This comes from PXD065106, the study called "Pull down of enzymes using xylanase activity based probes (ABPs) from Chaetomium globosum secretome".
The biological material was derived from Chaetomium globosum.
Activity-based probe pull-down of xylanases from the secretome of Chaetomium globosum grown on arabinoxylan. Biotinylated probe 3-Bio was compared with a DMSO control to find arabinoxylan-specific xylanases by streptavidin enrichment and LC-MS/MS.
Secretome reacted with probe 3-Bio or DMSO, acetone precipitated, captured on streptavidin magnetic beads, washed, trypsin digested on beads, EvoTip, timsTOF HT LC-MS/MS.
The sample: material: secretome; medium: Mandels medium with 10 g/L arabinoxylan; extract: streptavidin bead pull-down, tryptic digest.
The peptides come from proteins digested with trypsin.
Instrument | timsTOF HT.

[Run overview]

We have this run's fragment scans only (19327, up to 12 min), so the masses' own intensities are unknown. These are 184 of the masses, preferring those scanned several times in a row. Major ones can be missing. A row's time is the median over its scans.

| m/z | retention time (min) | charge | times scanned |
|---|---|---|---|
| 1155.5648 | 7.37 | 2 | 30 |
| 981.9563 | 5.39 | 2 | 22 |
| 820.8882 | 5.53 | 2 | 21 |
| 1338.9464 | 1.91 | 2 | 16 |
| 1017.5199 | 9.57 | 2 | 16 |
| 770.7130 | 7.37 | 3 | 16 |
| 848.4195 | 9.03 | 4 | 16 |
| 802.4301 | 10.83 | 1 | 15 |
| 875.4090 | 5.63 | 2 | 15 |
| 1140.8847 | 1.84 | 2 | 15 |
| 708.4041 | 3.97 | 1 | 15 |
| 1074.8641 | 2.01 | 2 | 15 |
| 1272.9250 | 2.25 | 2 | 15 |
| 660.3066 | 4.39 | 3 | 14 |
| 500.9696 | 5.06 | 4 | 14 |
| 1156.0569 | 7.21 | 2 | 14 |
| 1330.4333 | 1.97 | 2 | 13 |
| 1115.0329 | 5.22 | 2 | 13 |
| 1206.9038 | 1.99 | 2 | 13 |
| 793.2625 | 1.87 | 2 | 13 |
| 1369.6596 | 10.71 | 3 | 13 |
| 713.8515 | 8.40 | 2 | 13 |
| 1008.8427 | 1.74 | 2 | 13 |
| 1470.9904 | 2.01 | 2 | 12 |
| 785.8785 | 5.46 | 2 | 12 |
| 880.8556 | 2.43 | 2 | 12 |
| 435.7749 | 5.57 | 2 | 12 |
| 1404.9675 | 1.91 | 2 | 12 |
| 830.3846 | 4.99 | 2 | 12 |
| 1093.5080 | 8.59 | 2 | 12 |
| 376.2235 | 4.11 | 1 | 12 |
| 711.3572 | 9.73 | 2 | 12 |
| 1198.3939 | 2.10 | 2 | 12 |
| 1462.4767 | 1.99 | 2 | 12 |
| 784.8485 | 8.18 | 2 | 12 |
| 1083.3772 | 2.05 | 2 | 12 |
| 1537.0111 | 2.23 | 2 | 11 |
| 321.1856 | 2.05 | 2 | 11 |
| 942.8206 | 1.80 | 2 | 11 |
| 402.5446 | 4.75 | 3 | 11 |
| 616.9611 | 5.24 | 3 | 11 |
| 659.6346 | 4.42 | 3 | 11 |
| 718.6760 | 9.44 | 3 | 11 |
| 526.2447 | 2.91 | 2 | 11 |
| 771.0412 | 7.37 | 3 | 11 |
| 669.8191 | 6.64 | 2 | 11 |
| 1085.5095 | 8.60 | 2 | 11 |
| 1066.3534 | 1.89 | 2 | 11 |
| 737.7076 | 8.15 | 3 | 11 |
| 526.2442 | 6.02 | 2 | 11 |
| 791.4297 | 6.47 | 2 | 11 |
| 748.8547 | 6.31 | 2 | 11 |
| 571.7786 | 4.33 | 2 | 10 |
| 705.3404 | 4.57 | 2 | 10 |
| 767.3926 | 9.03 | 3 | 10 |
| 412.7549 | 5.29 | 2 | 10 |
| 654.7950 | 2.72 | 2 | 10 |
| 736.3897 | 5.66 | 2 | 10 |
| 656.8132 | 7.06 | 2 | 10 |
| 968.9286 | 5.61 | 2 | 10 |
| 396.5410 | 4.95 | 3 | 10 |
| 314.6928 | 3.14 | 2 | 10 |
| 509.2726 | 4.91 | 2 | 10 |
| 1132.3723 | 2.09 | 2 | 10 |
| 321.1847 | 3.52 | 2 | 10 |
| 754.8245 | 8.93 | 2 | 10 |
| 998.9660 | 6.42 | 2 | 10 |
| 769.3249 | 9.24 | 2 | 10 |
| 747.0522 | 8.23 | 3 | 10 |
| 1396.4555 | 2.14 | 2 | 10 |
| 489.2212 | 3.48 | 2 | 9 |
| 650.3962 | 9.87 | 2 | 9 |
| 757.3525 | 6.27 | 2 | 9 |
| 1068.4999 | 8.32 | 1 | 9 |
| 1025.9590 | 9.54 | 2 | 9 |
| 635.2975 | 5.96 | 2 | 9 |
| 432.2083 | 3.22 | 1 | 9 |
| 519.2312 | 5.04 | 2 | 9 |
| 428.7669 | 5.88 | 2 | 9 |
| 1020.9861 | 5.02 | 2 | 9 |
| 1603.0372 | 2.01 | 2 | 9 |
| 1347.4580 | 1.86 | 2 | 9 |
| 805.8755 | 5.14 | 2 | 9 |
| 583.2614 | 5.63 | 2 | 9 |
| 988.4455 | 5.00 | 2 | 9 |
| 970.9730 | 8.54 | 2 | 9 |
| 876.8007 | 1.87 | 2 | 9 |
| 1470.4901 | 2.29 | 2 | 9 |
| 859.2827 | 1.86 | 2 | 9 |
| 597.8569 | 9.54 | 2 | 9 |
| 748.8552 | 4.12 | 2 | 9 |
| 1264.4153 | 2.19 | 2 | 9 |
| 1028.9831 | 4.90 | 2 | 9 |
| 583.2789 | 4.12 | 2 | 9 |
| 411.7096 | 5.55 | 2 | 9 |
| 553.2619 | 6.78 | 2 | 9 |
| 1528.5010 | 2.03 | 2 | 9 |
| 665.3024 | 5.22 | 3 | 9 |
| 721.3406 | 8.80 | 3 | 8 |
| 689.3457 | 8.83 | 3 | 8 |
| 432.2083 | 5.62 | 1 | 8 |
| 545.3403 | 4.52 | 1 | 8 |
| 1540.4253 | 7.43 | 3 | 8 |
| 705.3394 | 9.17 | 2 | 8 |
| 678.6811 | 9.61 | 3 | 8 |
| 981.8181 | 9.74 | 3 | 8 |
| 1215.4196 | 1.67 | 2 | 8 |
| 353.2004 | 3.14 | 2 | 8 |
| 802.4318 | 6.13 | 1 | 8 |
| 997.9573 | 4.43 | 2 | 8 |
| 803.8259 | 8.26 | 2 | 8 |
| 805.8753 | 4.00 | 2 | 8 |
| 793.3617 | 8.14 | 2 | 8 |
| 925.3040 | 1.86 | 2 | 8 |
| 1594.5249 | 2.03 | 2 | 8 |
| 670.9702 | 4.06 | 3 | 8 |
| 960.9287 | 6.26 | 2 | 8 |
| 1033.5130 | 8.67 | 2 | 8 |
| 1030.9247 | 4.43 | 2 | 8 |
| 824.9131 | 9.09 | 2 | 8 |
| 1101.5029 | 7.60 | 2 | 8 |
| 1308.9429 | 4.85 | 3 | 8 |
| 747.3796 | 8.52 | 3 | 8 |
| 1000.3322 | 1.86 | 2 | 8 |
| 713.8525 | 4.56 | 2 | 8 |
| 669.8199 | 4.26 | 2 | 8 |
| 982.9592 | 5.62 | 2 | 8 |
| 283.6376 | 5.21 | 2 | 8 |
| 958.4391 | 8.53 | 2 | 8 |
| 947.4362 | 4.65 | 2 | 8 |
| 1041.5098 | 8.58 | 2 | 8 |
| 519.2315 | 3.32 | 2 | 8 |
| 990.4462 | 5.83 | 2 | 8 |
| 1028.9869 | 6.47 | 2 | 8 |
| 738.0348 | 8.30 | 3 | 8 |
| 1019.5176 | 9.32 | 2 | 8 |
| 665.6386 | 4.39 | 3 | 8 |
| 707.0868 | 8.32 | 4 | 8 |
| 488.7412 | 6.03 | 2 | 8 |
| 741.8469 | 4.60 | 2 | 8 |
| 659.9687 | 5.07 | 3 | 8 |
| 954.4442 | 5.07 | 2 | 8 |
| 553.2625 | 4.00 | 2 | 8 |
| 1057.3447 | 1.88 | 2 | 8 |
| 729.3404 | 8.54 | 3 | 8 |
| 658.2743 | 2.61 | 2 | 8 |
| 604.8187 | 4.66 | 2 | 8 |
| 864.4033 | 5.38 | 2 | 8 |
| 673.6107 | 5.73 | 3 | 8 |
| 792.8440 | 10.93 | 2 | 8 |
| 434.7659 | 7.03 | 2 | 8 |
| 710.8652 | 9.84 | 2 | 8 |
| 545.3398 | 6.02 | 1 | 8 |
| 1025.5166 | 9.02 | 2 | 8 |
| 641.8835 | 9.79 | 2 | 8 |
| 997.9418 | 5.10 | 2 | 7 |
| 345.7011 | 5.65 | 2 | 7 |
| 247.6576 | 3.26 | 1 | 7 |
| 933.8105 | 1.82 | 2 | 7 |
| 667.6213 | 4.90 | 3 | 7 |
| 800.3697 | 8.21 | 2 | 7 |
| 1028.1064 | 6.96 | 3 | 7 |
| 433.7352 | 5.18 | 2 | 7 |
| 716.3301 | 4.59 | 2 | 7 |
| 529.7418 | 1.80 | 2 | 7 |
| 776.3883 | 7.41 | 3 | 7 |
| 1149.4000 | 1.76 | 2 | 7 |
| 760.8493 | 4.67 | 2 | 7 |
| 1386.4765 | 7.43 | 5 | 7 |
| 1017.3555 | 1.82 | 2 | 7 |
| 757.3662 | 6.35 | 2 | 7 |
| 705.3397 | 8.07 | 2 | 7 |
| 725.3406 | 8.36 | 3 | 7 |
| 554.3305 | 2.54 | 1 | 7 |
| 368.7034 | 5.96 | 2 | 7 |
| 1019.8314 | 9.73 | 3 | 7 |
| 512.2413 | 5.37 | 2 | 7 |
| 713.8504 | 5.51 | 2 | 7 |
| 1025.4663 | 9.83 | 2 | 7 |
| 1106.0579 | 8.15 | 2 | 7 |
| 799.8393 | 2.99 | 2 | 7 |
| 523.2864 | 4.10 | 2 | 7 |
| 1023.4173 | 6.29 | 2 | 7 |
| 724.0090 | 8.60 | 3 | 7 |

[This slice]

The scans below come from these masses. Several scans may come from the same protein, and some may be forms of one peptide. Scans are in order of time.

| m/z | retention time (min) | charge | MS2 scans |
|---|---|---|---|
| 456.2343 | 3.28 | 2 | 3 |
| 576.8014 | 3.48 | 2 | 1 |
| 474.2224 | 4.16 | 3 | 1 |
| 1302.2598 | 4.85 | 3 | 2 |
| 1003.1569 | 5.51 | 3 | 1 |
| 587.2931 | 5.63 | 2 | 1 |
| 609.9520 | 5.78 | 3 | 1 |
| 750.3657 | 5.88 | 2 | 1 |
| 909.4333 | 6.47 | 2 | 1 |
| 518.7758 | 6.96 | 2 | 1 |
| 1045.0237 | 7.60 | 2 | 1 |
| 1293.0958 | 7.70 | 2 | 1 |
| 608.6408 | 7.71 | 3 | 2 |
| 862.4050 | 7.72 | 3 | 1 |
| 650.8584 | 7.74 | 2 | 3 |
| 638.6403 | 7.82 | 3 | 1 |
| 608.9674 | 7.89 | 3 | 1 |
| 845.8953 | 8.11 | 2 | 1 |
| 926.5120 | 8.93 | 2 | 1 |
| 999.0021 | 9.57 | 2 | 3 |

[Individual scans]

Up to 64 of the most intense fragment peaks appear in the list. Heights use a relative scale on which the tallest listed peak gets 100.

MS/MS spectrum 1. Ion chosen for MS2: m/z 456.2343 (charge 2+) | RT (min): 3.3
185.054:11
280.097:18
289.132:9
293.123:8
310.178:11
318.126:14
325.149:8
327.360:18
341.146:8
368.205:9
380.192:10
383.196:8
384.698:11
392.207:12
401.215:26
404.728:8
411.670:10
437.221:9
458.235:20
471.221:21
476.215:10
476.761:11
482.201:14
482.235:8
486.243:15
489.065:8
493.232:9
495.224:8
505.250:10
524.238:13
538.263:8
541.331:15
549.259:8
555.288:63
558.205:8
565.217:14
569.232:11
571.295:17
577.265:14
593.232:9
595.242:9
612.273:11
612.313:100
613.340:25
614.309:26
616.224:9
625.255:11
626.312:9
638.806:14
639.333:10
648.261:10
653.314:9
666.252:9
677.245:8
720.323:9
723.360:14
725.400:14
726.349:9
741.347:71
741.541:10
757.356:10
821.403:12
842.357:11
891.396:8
Possible peptides:
#1 GLEGPGPER, 0.99
Annotation:
  341.146 int. EGPG
  383.196 y3-H2O
  401.215 y3
  458.235 y4
  493.232 b6-H2O
  538.263 y5-NH3
  555.288 y5
  612.313 y6
  741.347 y7

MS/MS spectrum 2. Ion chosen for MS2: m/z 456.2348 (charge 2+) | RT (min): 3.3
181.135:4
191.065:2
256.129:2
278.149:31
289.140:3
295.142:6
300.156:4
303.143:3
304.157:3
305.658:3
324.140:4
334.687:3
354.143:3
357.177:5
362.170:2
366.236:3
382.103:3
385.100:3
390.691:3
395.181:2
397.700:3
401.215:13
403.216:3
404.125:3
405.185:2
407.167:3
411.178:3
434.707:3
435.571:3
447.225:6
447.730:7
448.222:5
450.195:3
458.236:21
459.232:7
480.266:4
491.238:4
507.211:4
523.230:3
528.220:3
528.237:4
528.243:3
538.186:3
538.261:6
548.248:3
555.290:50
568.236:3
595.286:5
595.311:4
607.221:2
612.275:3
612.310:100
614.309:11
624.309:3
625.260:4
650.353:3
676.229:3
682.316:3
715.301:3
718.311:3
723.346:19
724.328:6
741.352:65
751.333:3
The same precursor as scan 1 and at about the same time. The peaks in common include scan 1's y3, y4, y5, y6 and y7.
Possible peptides:
#1 GLEGPGPER, 0.99
Annotation:
  278.149 y5^2
  300.156 b3
  357.177 b4
  401.215 y3
  447.225 precursor-H2O^2
  458.236 y4
  538.261 y5-NH3
  555.290 y5
  595.286 y6-NH3
  612.310 y6
  723.346 y7-H2O
  724.328 y7-NH3
  741.352 y7

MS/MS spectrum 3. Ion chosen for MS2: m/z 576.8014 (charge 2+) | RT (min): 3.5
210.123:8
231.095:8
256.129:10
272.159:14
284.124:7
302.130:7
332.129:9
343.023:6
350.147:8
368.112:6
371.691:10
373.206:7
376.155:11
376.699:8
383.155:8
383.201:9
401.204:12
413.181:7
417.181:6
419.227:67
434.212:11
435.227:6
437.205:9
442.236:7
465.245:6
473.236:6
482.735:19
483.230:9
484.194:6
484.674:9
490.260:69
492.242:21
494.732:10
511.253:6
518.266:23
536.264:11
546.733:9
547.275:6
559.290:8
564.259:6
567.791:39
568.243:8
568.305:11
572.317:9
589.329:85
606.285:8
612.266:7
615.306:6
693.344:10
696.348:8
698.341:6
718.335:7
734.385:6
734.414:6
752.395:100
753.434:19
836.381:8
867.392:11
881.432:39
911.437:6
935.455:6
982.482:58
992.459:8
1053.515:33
Possible peptides:
#1 VATEYVAGNTK, 0.99
Annotation:
  231.095 int. TE
  272.159 b3
  373.206 a4
  376.699 y7^2
  401.204 b4
  419.227 y4
  473.236 y5-NH3
  482.735 y9-H2O^2
  483.230 y9-NH3^2
  490.260 y5
  518.266 y10-H2O^2
  564.259 b5
  567.791 precursor-H2O^2
  589.329 y6
  752.395 y7
  881.432 y8
  982.482 y9
  1053.515 y10

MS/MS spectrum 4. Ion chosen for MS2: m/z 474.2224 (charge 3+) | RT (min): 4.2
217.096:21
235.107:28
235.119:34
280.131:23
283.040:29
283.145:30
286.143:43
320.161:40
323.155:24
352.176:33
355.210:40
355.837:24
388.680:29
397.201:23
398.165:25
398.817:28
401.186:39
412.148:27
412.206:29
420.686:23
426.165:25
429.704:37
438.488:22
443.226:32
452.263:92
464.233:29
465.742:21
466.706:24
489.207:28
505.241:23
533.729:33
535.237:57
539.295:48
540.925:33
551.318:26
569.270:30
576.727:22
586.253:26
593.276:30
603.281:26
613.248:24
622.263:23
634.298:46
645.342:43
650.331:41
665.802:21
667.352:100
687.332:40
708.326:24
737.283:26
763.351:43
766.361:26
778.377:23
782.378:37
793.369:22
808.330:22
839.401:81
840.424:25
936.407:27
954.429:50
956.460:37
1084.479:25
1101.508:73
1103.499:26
Possible peptides:
#1 VGYFDGDQSPHAK, 0.99
Annotation:
  320.161 b3
  355.210 y3
  426.165 int. YFD
  452.263 y4
  539.295 y5
  650.331 y6-NH3
  667.352 y6
  782.378 y7
  839.401 y8
  954.429 y9
  1084.479 y10-NH3
  1101.508 y10

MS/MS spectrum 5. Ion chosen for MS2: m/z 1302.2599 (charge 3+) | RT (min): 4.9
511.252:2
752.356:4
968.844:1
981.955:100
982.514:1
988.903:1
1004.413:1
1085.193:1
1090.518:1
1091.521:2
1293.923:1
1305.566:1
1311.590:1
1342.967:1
Possible peptides: unidentified

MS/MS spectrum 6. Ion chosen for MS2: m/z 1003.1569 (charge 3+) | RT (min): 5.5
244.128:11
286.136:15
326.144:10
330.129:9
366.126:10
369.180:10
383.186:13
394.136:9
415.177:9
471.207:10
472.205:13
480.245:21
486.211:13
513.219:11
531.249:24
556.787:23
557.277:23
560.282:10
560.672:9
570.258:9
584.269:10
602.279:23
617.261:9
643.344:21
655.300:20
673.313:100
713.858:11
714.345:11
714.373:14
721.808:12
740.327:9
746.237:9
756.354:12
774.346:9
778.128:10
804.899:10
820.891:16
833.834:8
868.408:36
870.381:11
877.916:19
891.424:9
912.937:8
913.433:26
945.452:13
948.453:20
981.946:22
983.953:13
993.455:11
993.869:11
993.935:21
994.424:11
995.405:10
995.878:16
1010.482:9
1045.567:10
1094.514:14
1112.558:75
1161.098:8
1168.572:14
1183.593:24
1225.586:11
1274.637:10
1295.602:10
Possible peptides:
#1 TDTAAAAAPAEAPAAETATAAAPATEAPAAEQK, 0.90
Annotation:
  244.128 int. TAA
  369.180 int. APAE
  531.249 b6
  556.787 y11^2
  584.269 b7-H2O
  602.279 b7
  643.344 y6
  655.300 b8-H2O
  673.313 b8
  713.858 y15^2
  714.373 y7
  891.424 y19-NH3^2
  1112.558 y11
  1183.593 y12
  1274.637 y28^2

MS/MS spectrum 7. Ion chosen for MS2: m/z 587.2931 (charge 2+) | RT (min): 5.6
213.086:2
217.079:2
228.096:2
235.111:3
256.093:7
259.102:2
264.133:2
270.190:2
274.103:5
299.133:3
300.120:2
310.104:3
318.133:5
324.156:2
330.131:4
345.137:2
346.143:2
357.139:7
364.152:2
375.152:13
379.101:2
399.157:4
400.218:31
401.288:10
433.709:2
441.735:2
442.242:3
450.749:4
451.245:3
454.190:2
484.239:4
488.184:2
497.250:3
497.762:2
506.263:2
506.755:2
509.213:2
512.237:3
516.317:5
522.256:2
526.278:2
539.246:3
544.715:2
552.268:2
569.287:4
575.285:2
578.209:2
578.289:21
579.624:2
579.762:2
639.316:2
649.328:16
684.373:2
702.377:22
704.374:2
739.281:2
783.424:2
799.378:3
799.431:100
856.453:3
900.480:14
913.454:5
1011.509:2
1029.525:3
Possible peptides:
#1 GSETPGEDILR, 0.99
Annotation:
  256.093 b3-H2O
  274.103 b3
  357.139 b4-H2O
  375.152 b4
  400.218 y7^2
  401.288 y3
  441.735 y8-H2O^2
  450.749 y8^2
  454.190 b5-H2O
  506.263 y9-H2O^2
  506.755 y9-NH3^2
  512.237 int. PGEDI
  516.317 y4
  578.289 precursor-H2O^2
  684.373 y6-H2O
  702.377 y6
  799.431 y7
  900.480 y8
  1011.509 y9-H2O
  1029.525 y9

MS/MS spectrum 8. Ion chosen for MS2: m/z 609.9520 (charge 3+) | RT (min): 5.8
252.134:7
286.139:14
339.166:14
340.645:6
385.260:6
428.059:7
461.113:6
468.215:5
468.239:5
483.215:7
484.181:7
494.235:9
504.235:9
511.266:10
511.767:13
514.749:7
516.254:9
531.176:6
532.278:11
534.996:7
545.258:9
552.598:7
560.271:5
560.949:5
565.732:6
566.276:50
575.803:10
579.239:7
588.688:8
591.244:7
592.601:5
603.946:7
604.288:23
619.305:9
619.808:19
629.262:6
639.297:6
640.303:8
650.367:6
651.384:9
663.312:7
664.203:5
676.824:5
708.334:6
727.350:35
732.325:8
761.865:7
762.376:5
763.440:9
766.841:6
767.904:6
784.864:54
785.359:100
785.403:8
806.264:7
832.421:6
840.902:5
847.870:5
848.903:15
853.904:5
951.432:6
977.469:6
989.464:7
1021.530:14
Possible peptides:
#1 MKDTDSEEEIREAFK, 0.99
Annotation:
  511.266 y8^2
  566.276 y14^3
  591.244 b5
  603.946 precursor-H2O^3
  604.288 precursor-NH3^3
  619.305 y10^2
  650.367 y5
  676.824 y11^2
  727.350 y12^2
  732.325 b12^2
  763.440 y6
  784.864 y13^2
  785.359 y13^2 M+1
  848.903 y14^2
  1021.530 y8

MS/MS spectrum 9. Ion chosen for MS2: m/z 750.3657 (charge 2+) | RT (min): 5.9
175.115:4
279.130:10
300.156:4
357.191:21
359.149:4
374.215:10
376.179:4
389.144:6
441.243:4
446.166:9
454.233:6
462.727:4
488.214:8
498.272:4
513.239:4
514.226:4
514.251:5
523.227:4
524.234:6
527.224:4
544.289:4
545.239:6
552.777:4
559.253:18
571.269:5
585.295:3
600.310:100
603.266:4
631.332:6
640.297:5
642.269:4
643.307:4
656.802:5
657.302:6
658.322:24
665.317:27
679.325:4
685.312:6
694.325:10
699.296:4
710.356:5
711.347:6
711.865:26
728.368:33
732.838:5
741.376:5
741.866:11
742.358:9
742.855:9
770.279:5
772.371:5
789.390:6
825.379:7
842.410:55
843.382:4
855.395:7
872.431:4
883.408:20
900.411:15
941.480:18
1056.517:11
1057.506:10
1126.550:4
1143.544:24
Possible peptides:
#1 LGWSDVNQPEAQR, 0.99
Annotation:
  357.191 b3
  374.215 y3
  389.144 int. WSD
  446.166 int. GWSD
  462.727 y8-NH3^2
  488.214 int. WSDV
  559.253 b5
  600.310 y5
  640.297 b6-H2O
  656.802 y11-NH3^2
  657.302 y11-NH3^2 M+1
  658.322 b6
  665.317 y11^2
  685.312 y12-NH3^2
  710.356 y6-H2O
  711.347 y6-NH3
  728.368 y6
  741.866 precursor-NH3^2
  772.371 b7
  825.379 y7-NH3
  842.410 y7
  872.431 a8
  883.408 b8-NH3
  900.411 b8
  941.480 y8
  1056.517 y9
  1143.544 y10

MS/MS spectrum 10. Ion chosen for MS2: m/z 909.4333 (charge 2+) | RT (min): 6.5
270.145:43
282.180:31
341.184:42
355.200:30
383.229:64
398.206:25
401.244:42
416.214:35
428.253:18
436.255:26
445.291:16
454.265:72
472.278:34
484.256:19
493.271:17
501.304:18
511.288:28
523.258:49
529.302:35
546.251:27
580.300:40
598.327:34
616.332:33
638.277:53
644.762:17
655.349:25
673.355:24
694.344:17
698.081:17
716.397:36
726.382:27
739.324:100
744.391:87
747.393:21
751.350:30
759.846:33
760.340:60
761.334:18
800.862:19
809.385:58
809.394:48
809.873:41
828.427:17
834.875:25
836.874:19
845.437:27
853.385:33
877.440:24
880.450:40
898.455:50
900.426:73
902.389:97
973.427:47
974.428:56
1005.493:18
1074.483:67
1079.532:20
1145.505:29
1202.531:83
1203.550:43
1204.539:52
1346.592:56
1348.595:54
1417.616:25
Possible peptides:
#1 ISVTAGSGATAYTDDFNK, 0.99
Annotation:
  282.180 b3-H2O
  383.229 b4-H2O
  401.244 b4
  454.265 b5-H2O
  472.278 b5
  501.304 a6
  511.288 b6-H2O
  523.258 y4
  529.302 b6
  598.327 b7-H2O
  616.332 b7
  638.277 y5
  655.349 b8-H2O
  673.355 b8
  716.397 a9
  726.382 b9-H2O
  739.324 y6
  744.391 b9
  759.846 y15^2
  800.862 y16-NH3^2
  809.385 y16^2
  845.437 b10
  898.455 b11-H2O
  900.426 precursor-H2O^2
  902.389 y7
  973.427 y8
  974.428 y8 M+1
  1074.483 y9
  1079.532 b12
  1145.505 y10
  1202.531 y11
  1346.592 y13
  1417.616 y14

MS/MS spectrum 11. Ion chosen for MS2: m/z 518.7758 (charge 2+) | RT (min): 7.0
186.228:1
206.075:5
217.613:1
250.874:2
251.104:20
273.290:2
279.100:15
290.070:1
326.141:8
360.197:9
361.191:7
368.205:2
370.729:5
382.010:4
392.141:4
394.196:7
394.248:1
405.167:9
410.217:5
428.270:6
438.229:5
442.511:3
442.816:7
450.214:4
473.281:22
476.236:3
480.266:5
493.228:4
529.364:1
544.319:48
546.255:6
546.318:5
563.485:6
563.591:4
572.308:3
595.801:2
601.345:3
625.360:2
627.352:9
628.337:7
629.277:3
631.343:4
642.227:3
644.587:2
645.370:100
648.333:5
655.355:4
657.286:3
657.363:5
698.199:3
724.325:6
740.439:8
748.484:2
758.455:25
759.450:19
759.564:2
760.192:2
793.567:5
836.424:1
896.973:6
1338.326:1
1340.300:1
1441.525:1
Possible peptides:
#1 DYLTAIANR, 0.99
Annotation:
  251.104 a2
  279.100 b2
  360.197 y3
  370.729 y7-H2O^2
  473.281 y4
  493.228 b4
  544.319 y5
  546.255 b5-H2O
  627.352 y6-H2O
  628.337 y6-NH3
  645.370 y6
  740.439 y7-H2O
  758.455 y7

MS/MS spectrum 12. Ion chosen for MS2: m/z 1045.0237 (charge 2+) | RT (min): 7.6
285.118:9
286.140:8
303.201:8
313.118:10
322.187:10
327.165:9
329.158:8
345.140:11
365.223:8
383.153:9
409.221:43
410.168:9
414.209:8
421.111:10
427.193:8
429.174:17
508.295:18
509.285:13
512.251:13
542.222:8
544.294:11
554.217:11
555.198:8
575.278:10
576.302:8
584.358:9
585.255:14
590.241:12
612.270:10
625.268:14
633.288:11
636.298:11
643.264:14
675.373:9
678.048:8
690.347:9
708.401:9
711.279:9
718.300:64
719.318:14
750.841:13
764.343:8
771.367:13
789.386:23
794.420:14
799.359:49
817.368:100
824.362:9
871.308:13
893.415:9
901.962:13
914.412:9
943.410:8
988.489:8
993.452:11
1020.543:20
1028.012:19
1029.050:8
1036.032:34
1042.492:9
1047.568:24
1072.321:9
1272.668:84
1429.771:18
Possible peptides:
#1 DATSAGSAGVPQPQNSIVSFR, 0.90
Annotation:
  322.187 y2
  409.221 y3
  427.193 int. PQNS
  508.295 y4
  590.241 b7
  643.264 b8-H2O
  708.401 y6
  718.300 b9
  799.359 b10-H2O
  817.368 b10
  914.412 b11
  1036.032 precursor-H2O^2
  1042.492 b12
  1047.568 y9
  1272.668 y11

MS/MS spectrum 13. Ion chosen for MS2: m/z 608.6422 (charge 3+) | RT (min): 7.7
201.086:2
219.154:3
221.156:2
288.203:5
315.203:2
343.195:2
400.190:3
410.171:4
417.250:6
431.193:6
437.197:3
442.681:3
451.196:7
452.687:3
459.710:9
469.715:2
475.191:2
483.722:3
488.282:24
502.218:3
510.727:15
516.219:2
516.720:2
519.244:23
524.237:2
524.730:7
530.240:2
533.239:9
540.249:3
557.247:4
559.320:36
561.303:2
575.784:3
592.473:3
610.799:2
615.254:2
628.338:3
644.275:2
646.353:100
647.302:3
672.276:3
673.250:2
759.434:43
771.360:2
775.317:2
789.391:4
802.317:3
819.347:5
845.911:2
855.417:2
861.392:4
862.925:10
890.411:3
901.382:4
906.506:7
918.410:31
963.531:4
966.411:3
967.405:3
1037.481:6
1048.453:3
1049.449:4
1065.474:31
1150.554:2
Possible peptides:
#1 VFDRDNNGFISAAELR, 0.99
Annotation:
  201.086 int. AE
  288.203 y2
  417.250 y3
  431.193 b7^2
  451.196 b8-NH3^2
  459.710 b8^2
  488.282 y4
  524.237 b9-H2O^2
  524.730 b9-NH3^2
  533.239 b9^2
  559.320 y5
  628.338 y6-H2O
  646.353 y6
  759.434 y7
  789.391 y14^2
  861.392 b7
  862.925 y15^2
  890.411 a8
  901.382 b8-NH3
  906.506 y8
  918.410 b8
  963.531 y9
  1037.481 a9
  1048.453 b9-NH3
  1049.449 b9-NH3 M+1
  1065.474 b9

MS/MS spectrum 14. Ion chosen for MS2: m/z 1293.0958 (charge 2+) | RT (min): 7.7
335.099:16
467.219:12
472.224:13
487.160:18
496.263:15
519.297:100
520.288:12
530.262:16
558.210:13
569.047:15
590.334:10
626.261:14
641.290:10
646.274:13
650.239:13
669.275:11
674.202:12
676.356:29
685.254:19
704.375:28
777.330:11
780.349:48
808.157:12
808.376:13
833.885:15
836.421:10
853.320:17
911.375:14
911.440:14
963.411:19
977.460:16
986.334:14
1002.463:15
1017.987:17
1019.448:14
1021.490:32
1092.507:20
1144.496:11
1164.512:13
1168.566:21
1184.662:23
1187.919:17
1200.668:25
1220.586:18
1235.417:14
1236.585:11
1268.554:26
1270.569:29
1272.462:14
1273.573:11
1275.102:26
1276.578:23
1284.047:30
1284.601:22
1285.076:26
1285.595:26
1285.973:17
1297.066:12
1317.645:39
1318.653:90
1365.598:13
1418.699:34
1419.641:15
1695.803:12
Possible peptides:
#1 SYTSNNLGGSWTPQATSENAPFAGK, 0.90
Annotation:
  519.297 y5
  590.334 y6
  650.239 b6-NH3
  704.375 y7
  780.349 b7
  963.411 b10-H2O
  1021.490 y10
  1220.586 y12
  1268.554 b12
  1284.601 precursor-NH3^2
  1317.645 y13
  1365.598 b13
  1418.699 y14

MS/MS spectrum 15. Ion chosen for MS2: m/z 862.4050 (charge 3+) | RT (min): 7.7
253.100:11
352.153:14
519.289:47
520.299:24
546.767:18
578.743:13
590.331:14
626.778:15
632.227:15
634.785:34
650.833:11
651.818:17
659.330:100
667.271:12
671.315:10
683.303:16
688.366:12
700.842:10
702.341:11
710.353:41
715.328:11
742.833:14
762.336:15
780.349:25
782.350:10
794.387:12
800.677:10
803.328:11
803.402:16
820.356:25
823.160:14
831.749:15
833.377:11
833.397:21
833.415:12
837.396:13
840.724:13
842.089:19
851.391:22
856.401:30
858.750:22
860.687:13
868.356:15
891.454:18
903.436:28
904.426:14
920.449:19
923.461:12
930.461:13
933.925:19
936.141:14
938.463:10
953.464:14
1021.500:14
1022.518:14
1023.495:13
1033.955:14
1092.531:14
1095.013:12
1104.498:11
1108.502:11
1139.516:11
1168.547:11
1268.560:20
Same neutral mass as scan 14, at another charge and at about the same time. The peaks in common include scan 14's b7, b12, y5, y6 and y10.
Possible peptides:
#1 SYTSNNLGGSWTPQATSENAPFAGK, 0.90
Annotation:
  352.153 b3
  519.289 y5
  546.767 y11^2
  590.331 y6
  659.330 y13^2
  667.271 b6
  700.842 y14-H2O^2
  762.336 b7-H2O
  780.349 b7
  794.387 y15-NH3^2
  820.356 b8-NH3
  833.397 y24^3
  833.415 y8
  837.396 y16-H2O^2
  856.401 precursor-H2O^3
  903.436 y18^2
  920.449 y9
  1021.500 y10
  1092.531 y11
  1268.560 b12

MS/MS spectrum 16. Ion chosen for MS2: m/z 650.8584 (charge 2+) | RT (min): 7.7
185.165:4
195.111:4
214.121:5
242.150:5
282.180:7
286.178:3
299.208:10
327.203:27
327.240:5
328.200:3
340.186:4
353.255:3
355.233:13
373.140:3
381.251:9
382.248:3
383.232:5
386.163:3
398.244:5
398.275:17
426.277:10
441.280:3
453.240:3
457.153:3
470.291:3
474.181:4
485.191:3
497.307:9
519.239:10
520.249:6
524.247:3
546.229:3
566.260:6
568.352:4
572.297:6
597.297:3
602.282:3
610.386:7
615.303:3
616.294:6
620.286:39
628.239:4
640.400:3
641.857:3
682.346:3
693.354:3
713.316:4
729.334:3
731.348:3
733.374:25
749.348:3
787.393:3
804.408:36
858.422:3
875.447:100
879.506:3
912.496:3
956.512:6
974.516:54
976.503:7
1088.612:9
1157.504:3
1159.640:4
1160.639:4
Possible peptides:
#1 AAALVAALTNEEK, 0.99
Annotation:
  214.121 b3
  242.150 int. VAA
  286.178 int. ALT
  299.208 a4
  327.203 b4
  355.233 int. AALV
  398.275 a5
  426.277 b5
  474.181 int. TNEE
  497.307 b6
  519.239 y4
  568.352 b7
  602.282 y5-H2O
  620.286 y5
  641.857 precursor-H2O^2
  733.374 y6
  787.393 y7-NH3
  804.408 y7
  858.422 y8-NH3
  875.447 y8
  879.506 b10-NH3
  956.512 y9-H2O
  974.516 y9

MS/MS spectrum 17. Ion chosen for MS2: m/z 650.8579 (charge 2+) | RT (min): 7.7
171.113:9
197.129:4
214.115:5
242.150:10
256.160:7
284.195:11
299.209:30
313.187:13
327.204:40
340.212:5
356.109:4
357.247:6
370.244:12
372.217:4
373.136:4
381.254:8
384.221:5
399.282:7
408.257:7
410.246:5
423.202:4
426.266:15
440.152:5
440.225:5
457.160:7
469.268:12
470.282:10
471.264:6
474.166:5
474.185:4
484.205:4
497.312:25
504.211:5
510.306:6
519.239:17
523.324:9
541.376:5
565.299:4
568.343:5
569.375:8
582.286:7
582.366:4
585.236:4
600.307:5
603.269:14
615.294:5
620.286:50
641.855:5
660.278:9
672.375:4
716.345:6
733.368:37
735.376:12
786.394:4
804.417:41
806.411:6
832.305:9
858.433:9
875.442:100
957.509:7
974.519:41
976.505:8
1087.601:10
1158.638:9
The same precursor as scan 16 and at about the same time. Recurring here: scan 16's b6, b7, y4, y5, y6, y7, y8 and y9.
Possible peptides:
#1 AAALVAALTNEEK, 0.99
Annotation:
  171.113 int. VA
  214.115 b3
  242.150 int. VAA
  284.195 int. ALV
  299.209 a4
  327.204 b4
  373.136 int. NEE
  408.257 b5-H2O
  426.266 b5
  497.312 b6
  519.239 y4
  568.343 b7
  603.269 y5-NH3
  620.286 y5
  641.855 precursor-H2O^2
  716.345 y6-NH3
  733.368 y6
  786.394 y7-H2O
  804.417 y7
  858.433 y8-NH3
  875.442 y8
  974.519 y9
  1087.601 y10
  1158.638 y11

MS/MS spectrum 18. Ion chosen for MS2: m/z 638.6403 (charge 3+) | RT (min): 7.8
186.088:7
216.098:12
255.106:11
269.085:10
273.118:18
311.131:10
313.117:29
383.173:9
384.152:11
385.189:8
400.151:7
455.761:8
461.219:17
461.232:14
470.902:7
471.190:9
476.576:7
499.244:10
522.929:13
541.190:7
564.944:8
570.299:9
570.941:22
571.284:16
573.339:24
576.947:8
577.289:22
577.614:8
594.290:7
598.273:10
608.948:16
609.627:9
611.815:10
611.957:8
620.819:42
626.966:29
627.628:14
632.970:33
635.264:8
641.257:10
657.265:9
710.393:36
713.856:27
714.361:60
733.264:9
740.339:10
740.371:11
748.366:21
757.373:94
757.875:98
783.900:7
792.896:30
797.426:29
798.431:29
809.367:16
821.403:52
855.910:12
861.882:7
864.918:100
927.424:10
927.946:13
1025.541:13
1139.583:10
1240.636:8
Possible peptides:
#1 ANSGASWTNDISHGDLLR, 0.99
Annotation:
  186.088 b2
  216.098 int. TN
  255.106 b3-H2O
  273.118 b3
  313.117 b4-NH3
  383.173 b5-H2O
  384.152 b5-NH3
  455.761 y8^2
  471.190 b6-NH3
  570.299 y10^2
  573.339 y5
  576.947 y16^3
  611.815 y11-H2O^2
  620.819 y11^2
  632.970 precursor-NH3^3
  657.265 b7-NH3
  710.393 y6
  713.856 y12^2
  748.366 y13-H2O^2
  757.373 y13^2
  757.875 y13^2 M+1
  783.900 y14-H2O^2
  792.896 y14^2
  797.426 y7
  798.431 y7 M+1
  821.403 y15^2
  855.910 y16-H2O^2
  861.882 b17-NH3^2
  864.918 y16^2
  1025.541 y9
  1139.583 y10
  1240.636 y11

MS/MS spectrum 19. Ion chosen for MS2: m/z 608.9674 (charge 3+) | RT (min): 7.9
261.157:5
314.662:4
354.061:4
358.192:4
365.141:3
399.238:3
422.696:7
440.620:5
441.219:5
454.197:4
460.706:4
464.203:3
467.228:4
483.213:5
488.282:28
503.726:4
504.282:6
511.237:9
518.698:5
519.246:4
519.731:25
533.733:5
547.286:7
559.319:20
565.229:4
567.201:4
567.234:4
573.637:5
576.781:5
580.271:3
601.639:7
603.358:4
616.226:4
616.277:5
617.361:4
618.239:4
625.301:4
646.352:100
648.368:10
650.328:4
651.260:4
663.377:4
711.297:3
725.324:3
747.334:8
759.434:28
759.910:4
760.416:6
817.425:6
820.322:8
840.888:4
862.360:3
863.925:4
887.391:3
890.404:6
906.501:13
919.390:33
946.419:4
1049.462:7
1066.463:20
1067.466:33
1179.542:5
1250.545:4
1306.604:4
Relative to scan 13, the neutral mass is about 0.98 Da heavier. Shared peaks include scan 13's y4, y5, y6, y7 and y8. Shifted by that mass, divided by the ion's charge: scan 13's b8 to 919.390, b9 to 1066.463, b9^2 to 533.733.
Possible peptides:
#1 VFDRDNN(+0.98)GFISAAELR, 0.85
Annotation:
  399.238 y3-H2O
  488.282 y4
  533.733 b9^2
  559.319 y5
  616.277 b5-NH3
  646.352 y6
  759.434 y7
  906.501 y8
  919.390 b8
  1066.463 b9
  1179.542 b10

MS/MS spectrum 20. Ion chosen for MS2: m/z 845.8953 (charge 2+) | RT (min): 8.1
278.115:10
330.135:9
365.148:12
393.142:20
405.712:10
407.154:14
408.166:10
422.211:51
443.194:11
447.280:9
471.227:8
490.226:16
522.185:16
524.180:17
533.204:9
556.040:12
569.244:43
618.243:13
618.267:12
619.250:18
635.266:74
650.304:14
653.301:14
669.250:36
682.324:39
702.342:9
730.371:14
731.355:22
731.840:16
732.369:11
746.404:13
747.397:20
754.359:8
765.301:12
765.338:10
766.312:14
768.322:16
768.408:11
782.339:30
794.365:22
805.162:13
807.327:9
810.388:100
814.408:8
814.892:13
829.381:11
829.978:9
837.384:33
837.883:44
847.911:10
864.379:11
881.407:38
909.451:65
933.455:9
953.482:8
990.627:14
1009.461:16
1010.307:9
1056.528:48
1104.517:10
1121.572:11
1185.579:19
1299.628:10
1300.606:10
Possible peptides:
#1 IDYNEFVQLM(+15.99)M(+15.99)QK, 0.99
Annotation:
  278.115 int. YN
  393.142 int. DYN
  408.166 int. LM(+15.99)M(+15.99)
  422.211 y3
  522.185 int. DYNE
  569.244 y4
  618.243 b5-NH3
  635.266 b5
  650.304 y10^2
  682.324 y5
  731.840 y11^2
  765.301 b6-NH3
  782.339 b6
  810.388 y6
  837.384 precursor-NH3^2
  837.883 precursor-NH3^2 M+1
  864.379 b7-NH3
  881.407 b7
  909.451 y7
  1009.461 b8
  1056.528 y8
  1104.517 b9-H2O
  1121.572 y9-CH4SO
  1185.579 y9
  1299.628 y10

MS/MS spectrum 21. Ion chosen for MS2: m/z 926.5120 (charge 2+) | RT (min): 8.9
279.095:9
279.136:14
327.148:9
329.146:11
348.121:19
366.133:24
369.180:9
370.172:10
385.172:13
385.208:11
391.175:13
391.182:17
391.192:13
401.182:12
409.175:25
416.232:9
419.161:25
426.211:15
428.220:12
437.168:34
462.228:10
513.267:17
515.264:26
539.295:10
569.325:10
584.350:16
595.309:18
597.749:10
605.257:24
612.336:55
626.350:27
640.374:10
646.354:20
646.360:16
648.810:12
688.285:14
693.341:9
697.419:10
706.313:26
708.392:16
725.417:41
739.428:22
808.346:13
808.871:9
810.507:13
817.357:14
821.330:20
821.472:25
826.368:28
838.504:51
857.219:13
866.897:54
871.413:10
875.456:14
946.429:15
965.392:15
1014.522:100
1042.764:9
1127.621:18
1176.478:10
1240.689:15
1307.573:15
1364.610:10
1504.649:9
Possible peptides:
#1 VAVDNILIPTGDIQANAK, 0.60
Annotation:
  329.146 int. VDN
  385.208 b4
  595.309 b6-NH3
  612.336 b6
  697.419 a7
  708.392 b7-NH3
  725.417 b7
  810.507 a8
  821.472 b8-NH3
  838.504 b8
  1014.522 y10
  1240.689 y12

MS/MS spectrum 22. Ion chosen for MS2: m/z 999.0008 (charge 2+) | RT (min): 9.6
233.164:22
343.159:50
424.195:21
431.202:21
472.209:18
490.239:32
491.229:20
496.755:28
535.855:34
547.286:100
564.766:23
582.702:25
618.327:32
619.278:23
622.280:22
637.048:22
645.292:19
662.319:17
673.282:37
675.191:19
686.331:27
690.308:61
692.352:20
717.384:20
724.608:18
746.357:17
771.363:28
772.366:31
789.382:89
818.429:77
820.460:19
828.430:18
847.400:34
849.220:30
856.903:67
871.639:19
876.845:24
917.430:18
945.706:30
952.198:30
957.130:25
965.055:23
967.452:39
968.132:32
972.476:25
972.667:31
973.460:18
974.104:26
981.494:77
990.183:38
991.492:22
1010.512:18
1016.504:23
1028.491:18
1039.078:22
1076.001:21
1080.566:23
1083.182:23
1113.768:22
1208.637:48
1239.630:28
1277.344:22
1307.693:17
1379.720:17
Possible peptides:
#1 NDLFEAVQVYTVAGQSQK, 0.99
Annotation:
  343.159 b3
  490.239 b4
  547.286 y5
  618.327 y6
  619.278 b5
  673.282 b6-NH3
  690.308 b6
  717.384 y7
  771.363 b7-H2O
  772.366 b7-NH3
  789.382 b7
  818.429 y8
  917.430 b8
  981.494 y9
  1016.504 b9
  1080.566 y10
  1208.637 y11
  1307.693 y12

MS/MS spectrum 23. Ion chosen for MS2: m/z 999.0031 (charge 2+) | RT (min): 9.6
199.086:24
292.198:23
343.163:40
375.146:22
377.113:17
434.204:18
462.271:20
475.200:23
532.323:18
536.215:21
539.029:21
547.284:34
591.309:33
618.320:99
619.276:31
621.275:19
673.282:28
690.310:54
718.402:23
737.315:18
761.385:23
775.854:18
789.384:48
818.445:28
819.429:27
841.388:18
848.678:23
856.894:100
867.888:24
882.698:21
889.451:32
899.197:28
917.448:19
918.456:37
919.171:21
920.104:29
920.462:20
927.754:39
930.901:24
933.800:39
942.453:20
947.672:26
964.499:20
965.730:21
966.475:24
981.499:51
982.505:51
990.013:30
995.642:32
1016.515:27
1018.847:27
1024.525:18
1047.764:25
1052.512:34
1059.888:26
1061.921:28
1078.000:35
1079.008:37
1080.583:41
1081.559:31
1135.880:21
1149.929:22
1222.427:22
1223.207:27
The same precursor as scan 22 and at about the same time. The peaks in common include that scan's b7, b8, b9, y5, y6, y8, y9 and y10.
Possible peptides:
#1 NDLFEAVQVYTVAGQSQK, 0.99
Annotation:
  343.163 b3
  547.284 y5
  618.320 y6
  619.276 b5
  673.282 b6-NH3
  690.310 b6
  761.385 a7
  789.384 b7
  818.445 y8
  819.429 y15-NH3^2
  889.451 a8
  917.448 b8
  964.499 y9-NH3
  981.499 y9
  982.505 y9 M+1
  990.013 precursor-H2O^2
  1016.515 b9
  1080.583 y10

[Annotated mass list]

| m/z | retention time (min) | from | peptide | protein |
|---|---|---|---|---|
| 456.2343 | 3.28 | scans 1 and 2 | GLEGPGPER | xylan 1,4-beta-xylosidase (Q2H359) |
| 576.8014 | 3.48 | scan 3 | VATEYVAGNTK | Uncharacterized protein (Q2HB86) |
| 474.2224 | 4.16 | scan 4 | VGYFDGDQSPHAK | xylan 1,4-beta-xylosidase (Q2H359) |
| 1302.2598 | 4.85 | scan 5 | unknown | - |
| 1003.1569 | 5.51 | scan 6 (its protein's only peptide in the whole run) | TDTAAAAAPAEAPAAETATAAAPATEAPAAEQK | Uncharacterized protein (Q2GSZ9) (rests on one peptide) |
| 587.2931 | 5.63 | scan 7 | GSETPGEDILR | xylan 1,4-beta-xylosidase (Q2H359) |
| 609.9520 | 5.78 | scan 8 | MKDTDSEEEIREAFK | Calmodulin (Q2GXM7) |
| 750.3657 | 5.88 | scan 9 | LGWSDVNQPEAQR | xylan 1,4-beta-xylosidase (Q2H359) |
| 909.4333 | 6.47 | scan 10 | ISVTAGSGATAYTDDFNK | Uncharacterized protein (Q2HB86) |
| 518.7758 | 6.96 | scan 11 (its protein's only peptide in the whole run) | DYLTAIANR | Uncharacterized protein (Q2GTT9) (rests on one peptide) |
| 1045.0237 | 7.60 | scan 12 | DATSAGSAGVPQPQNSIVSFR | Uncharacterized protein (Q2HB86) |
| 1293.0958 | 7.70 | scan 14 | SYTSNNLGGSWTPQATSENAPFAGK | Alpha-L-arabinofuranosidase (Q2H1T2) |
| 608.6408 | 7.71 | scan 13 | VFDRDNNGFISAAELR | Calmodulin (Q2GXM7) |
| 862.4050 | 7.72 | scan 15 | SYTSNNLGGSWTPQATSENAPFAGK | Alpha-L-arabinofuranosidase (Q2H1T2) |
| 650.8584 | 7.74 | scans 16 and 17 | AAALVAALTNEEK | xylan 1,4-beta-xylosidase (Q2H359) |
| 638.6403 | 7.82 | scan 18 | ANSGASWTNDISHGDLLR | Alpha-L-arabinofuranosidase (Q2H1T2) |
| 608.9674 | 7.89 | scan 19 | VFDRDNN(+0.98)GFISAAELR | Calmodulin (Q2GXM7) |
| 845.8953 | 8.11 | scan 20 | IDYNEFVQLM(+15.99)M(+15.99)QK | Calmodulin (Q2GXM7) |
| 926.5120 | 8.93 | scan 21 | VAVDNILIPTGDIQANAK (uncertain) | Aldose 1-epimerase (Q2GPD6), if the peptide is right |
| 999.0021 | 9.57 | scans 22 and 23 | NDLFEAVQVYTVAGQSQK | Alpha-L-arabinofuranosidase (Q2H1T2) |

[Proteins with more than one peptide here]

- Scans 1, 2, 4, 7, 9, 16 and 17: 5 peptides of xylan 1,4-beta-xylosidase (CHGG_03787, Q2H359). These scans cover residues 49-61, 166-176, 187-195 and 324-349 of its 572 residues.
- Scans 3, 10 and 12: 3 peptides of Uncharacterized protein (CHGG_02518, Q2HB86). These scans cover residues 153-173, 228-238 and 510-527 of its 1053 residues.
- Scans 8, 13, 19 and 20: 3 peptides of Calmodulin (CHGG_07277, Q2GXM7). These scans cover residues 77-107 and 137-149 of its 149 residues.
- Scans 14, 15, 18, 22 and 23: 3 peptides of Alpha-L-arabinofuranosidase (CHGG_04264, Q2H1T2). These scans cover residues 204-221 and 239-281 of its 380 residues.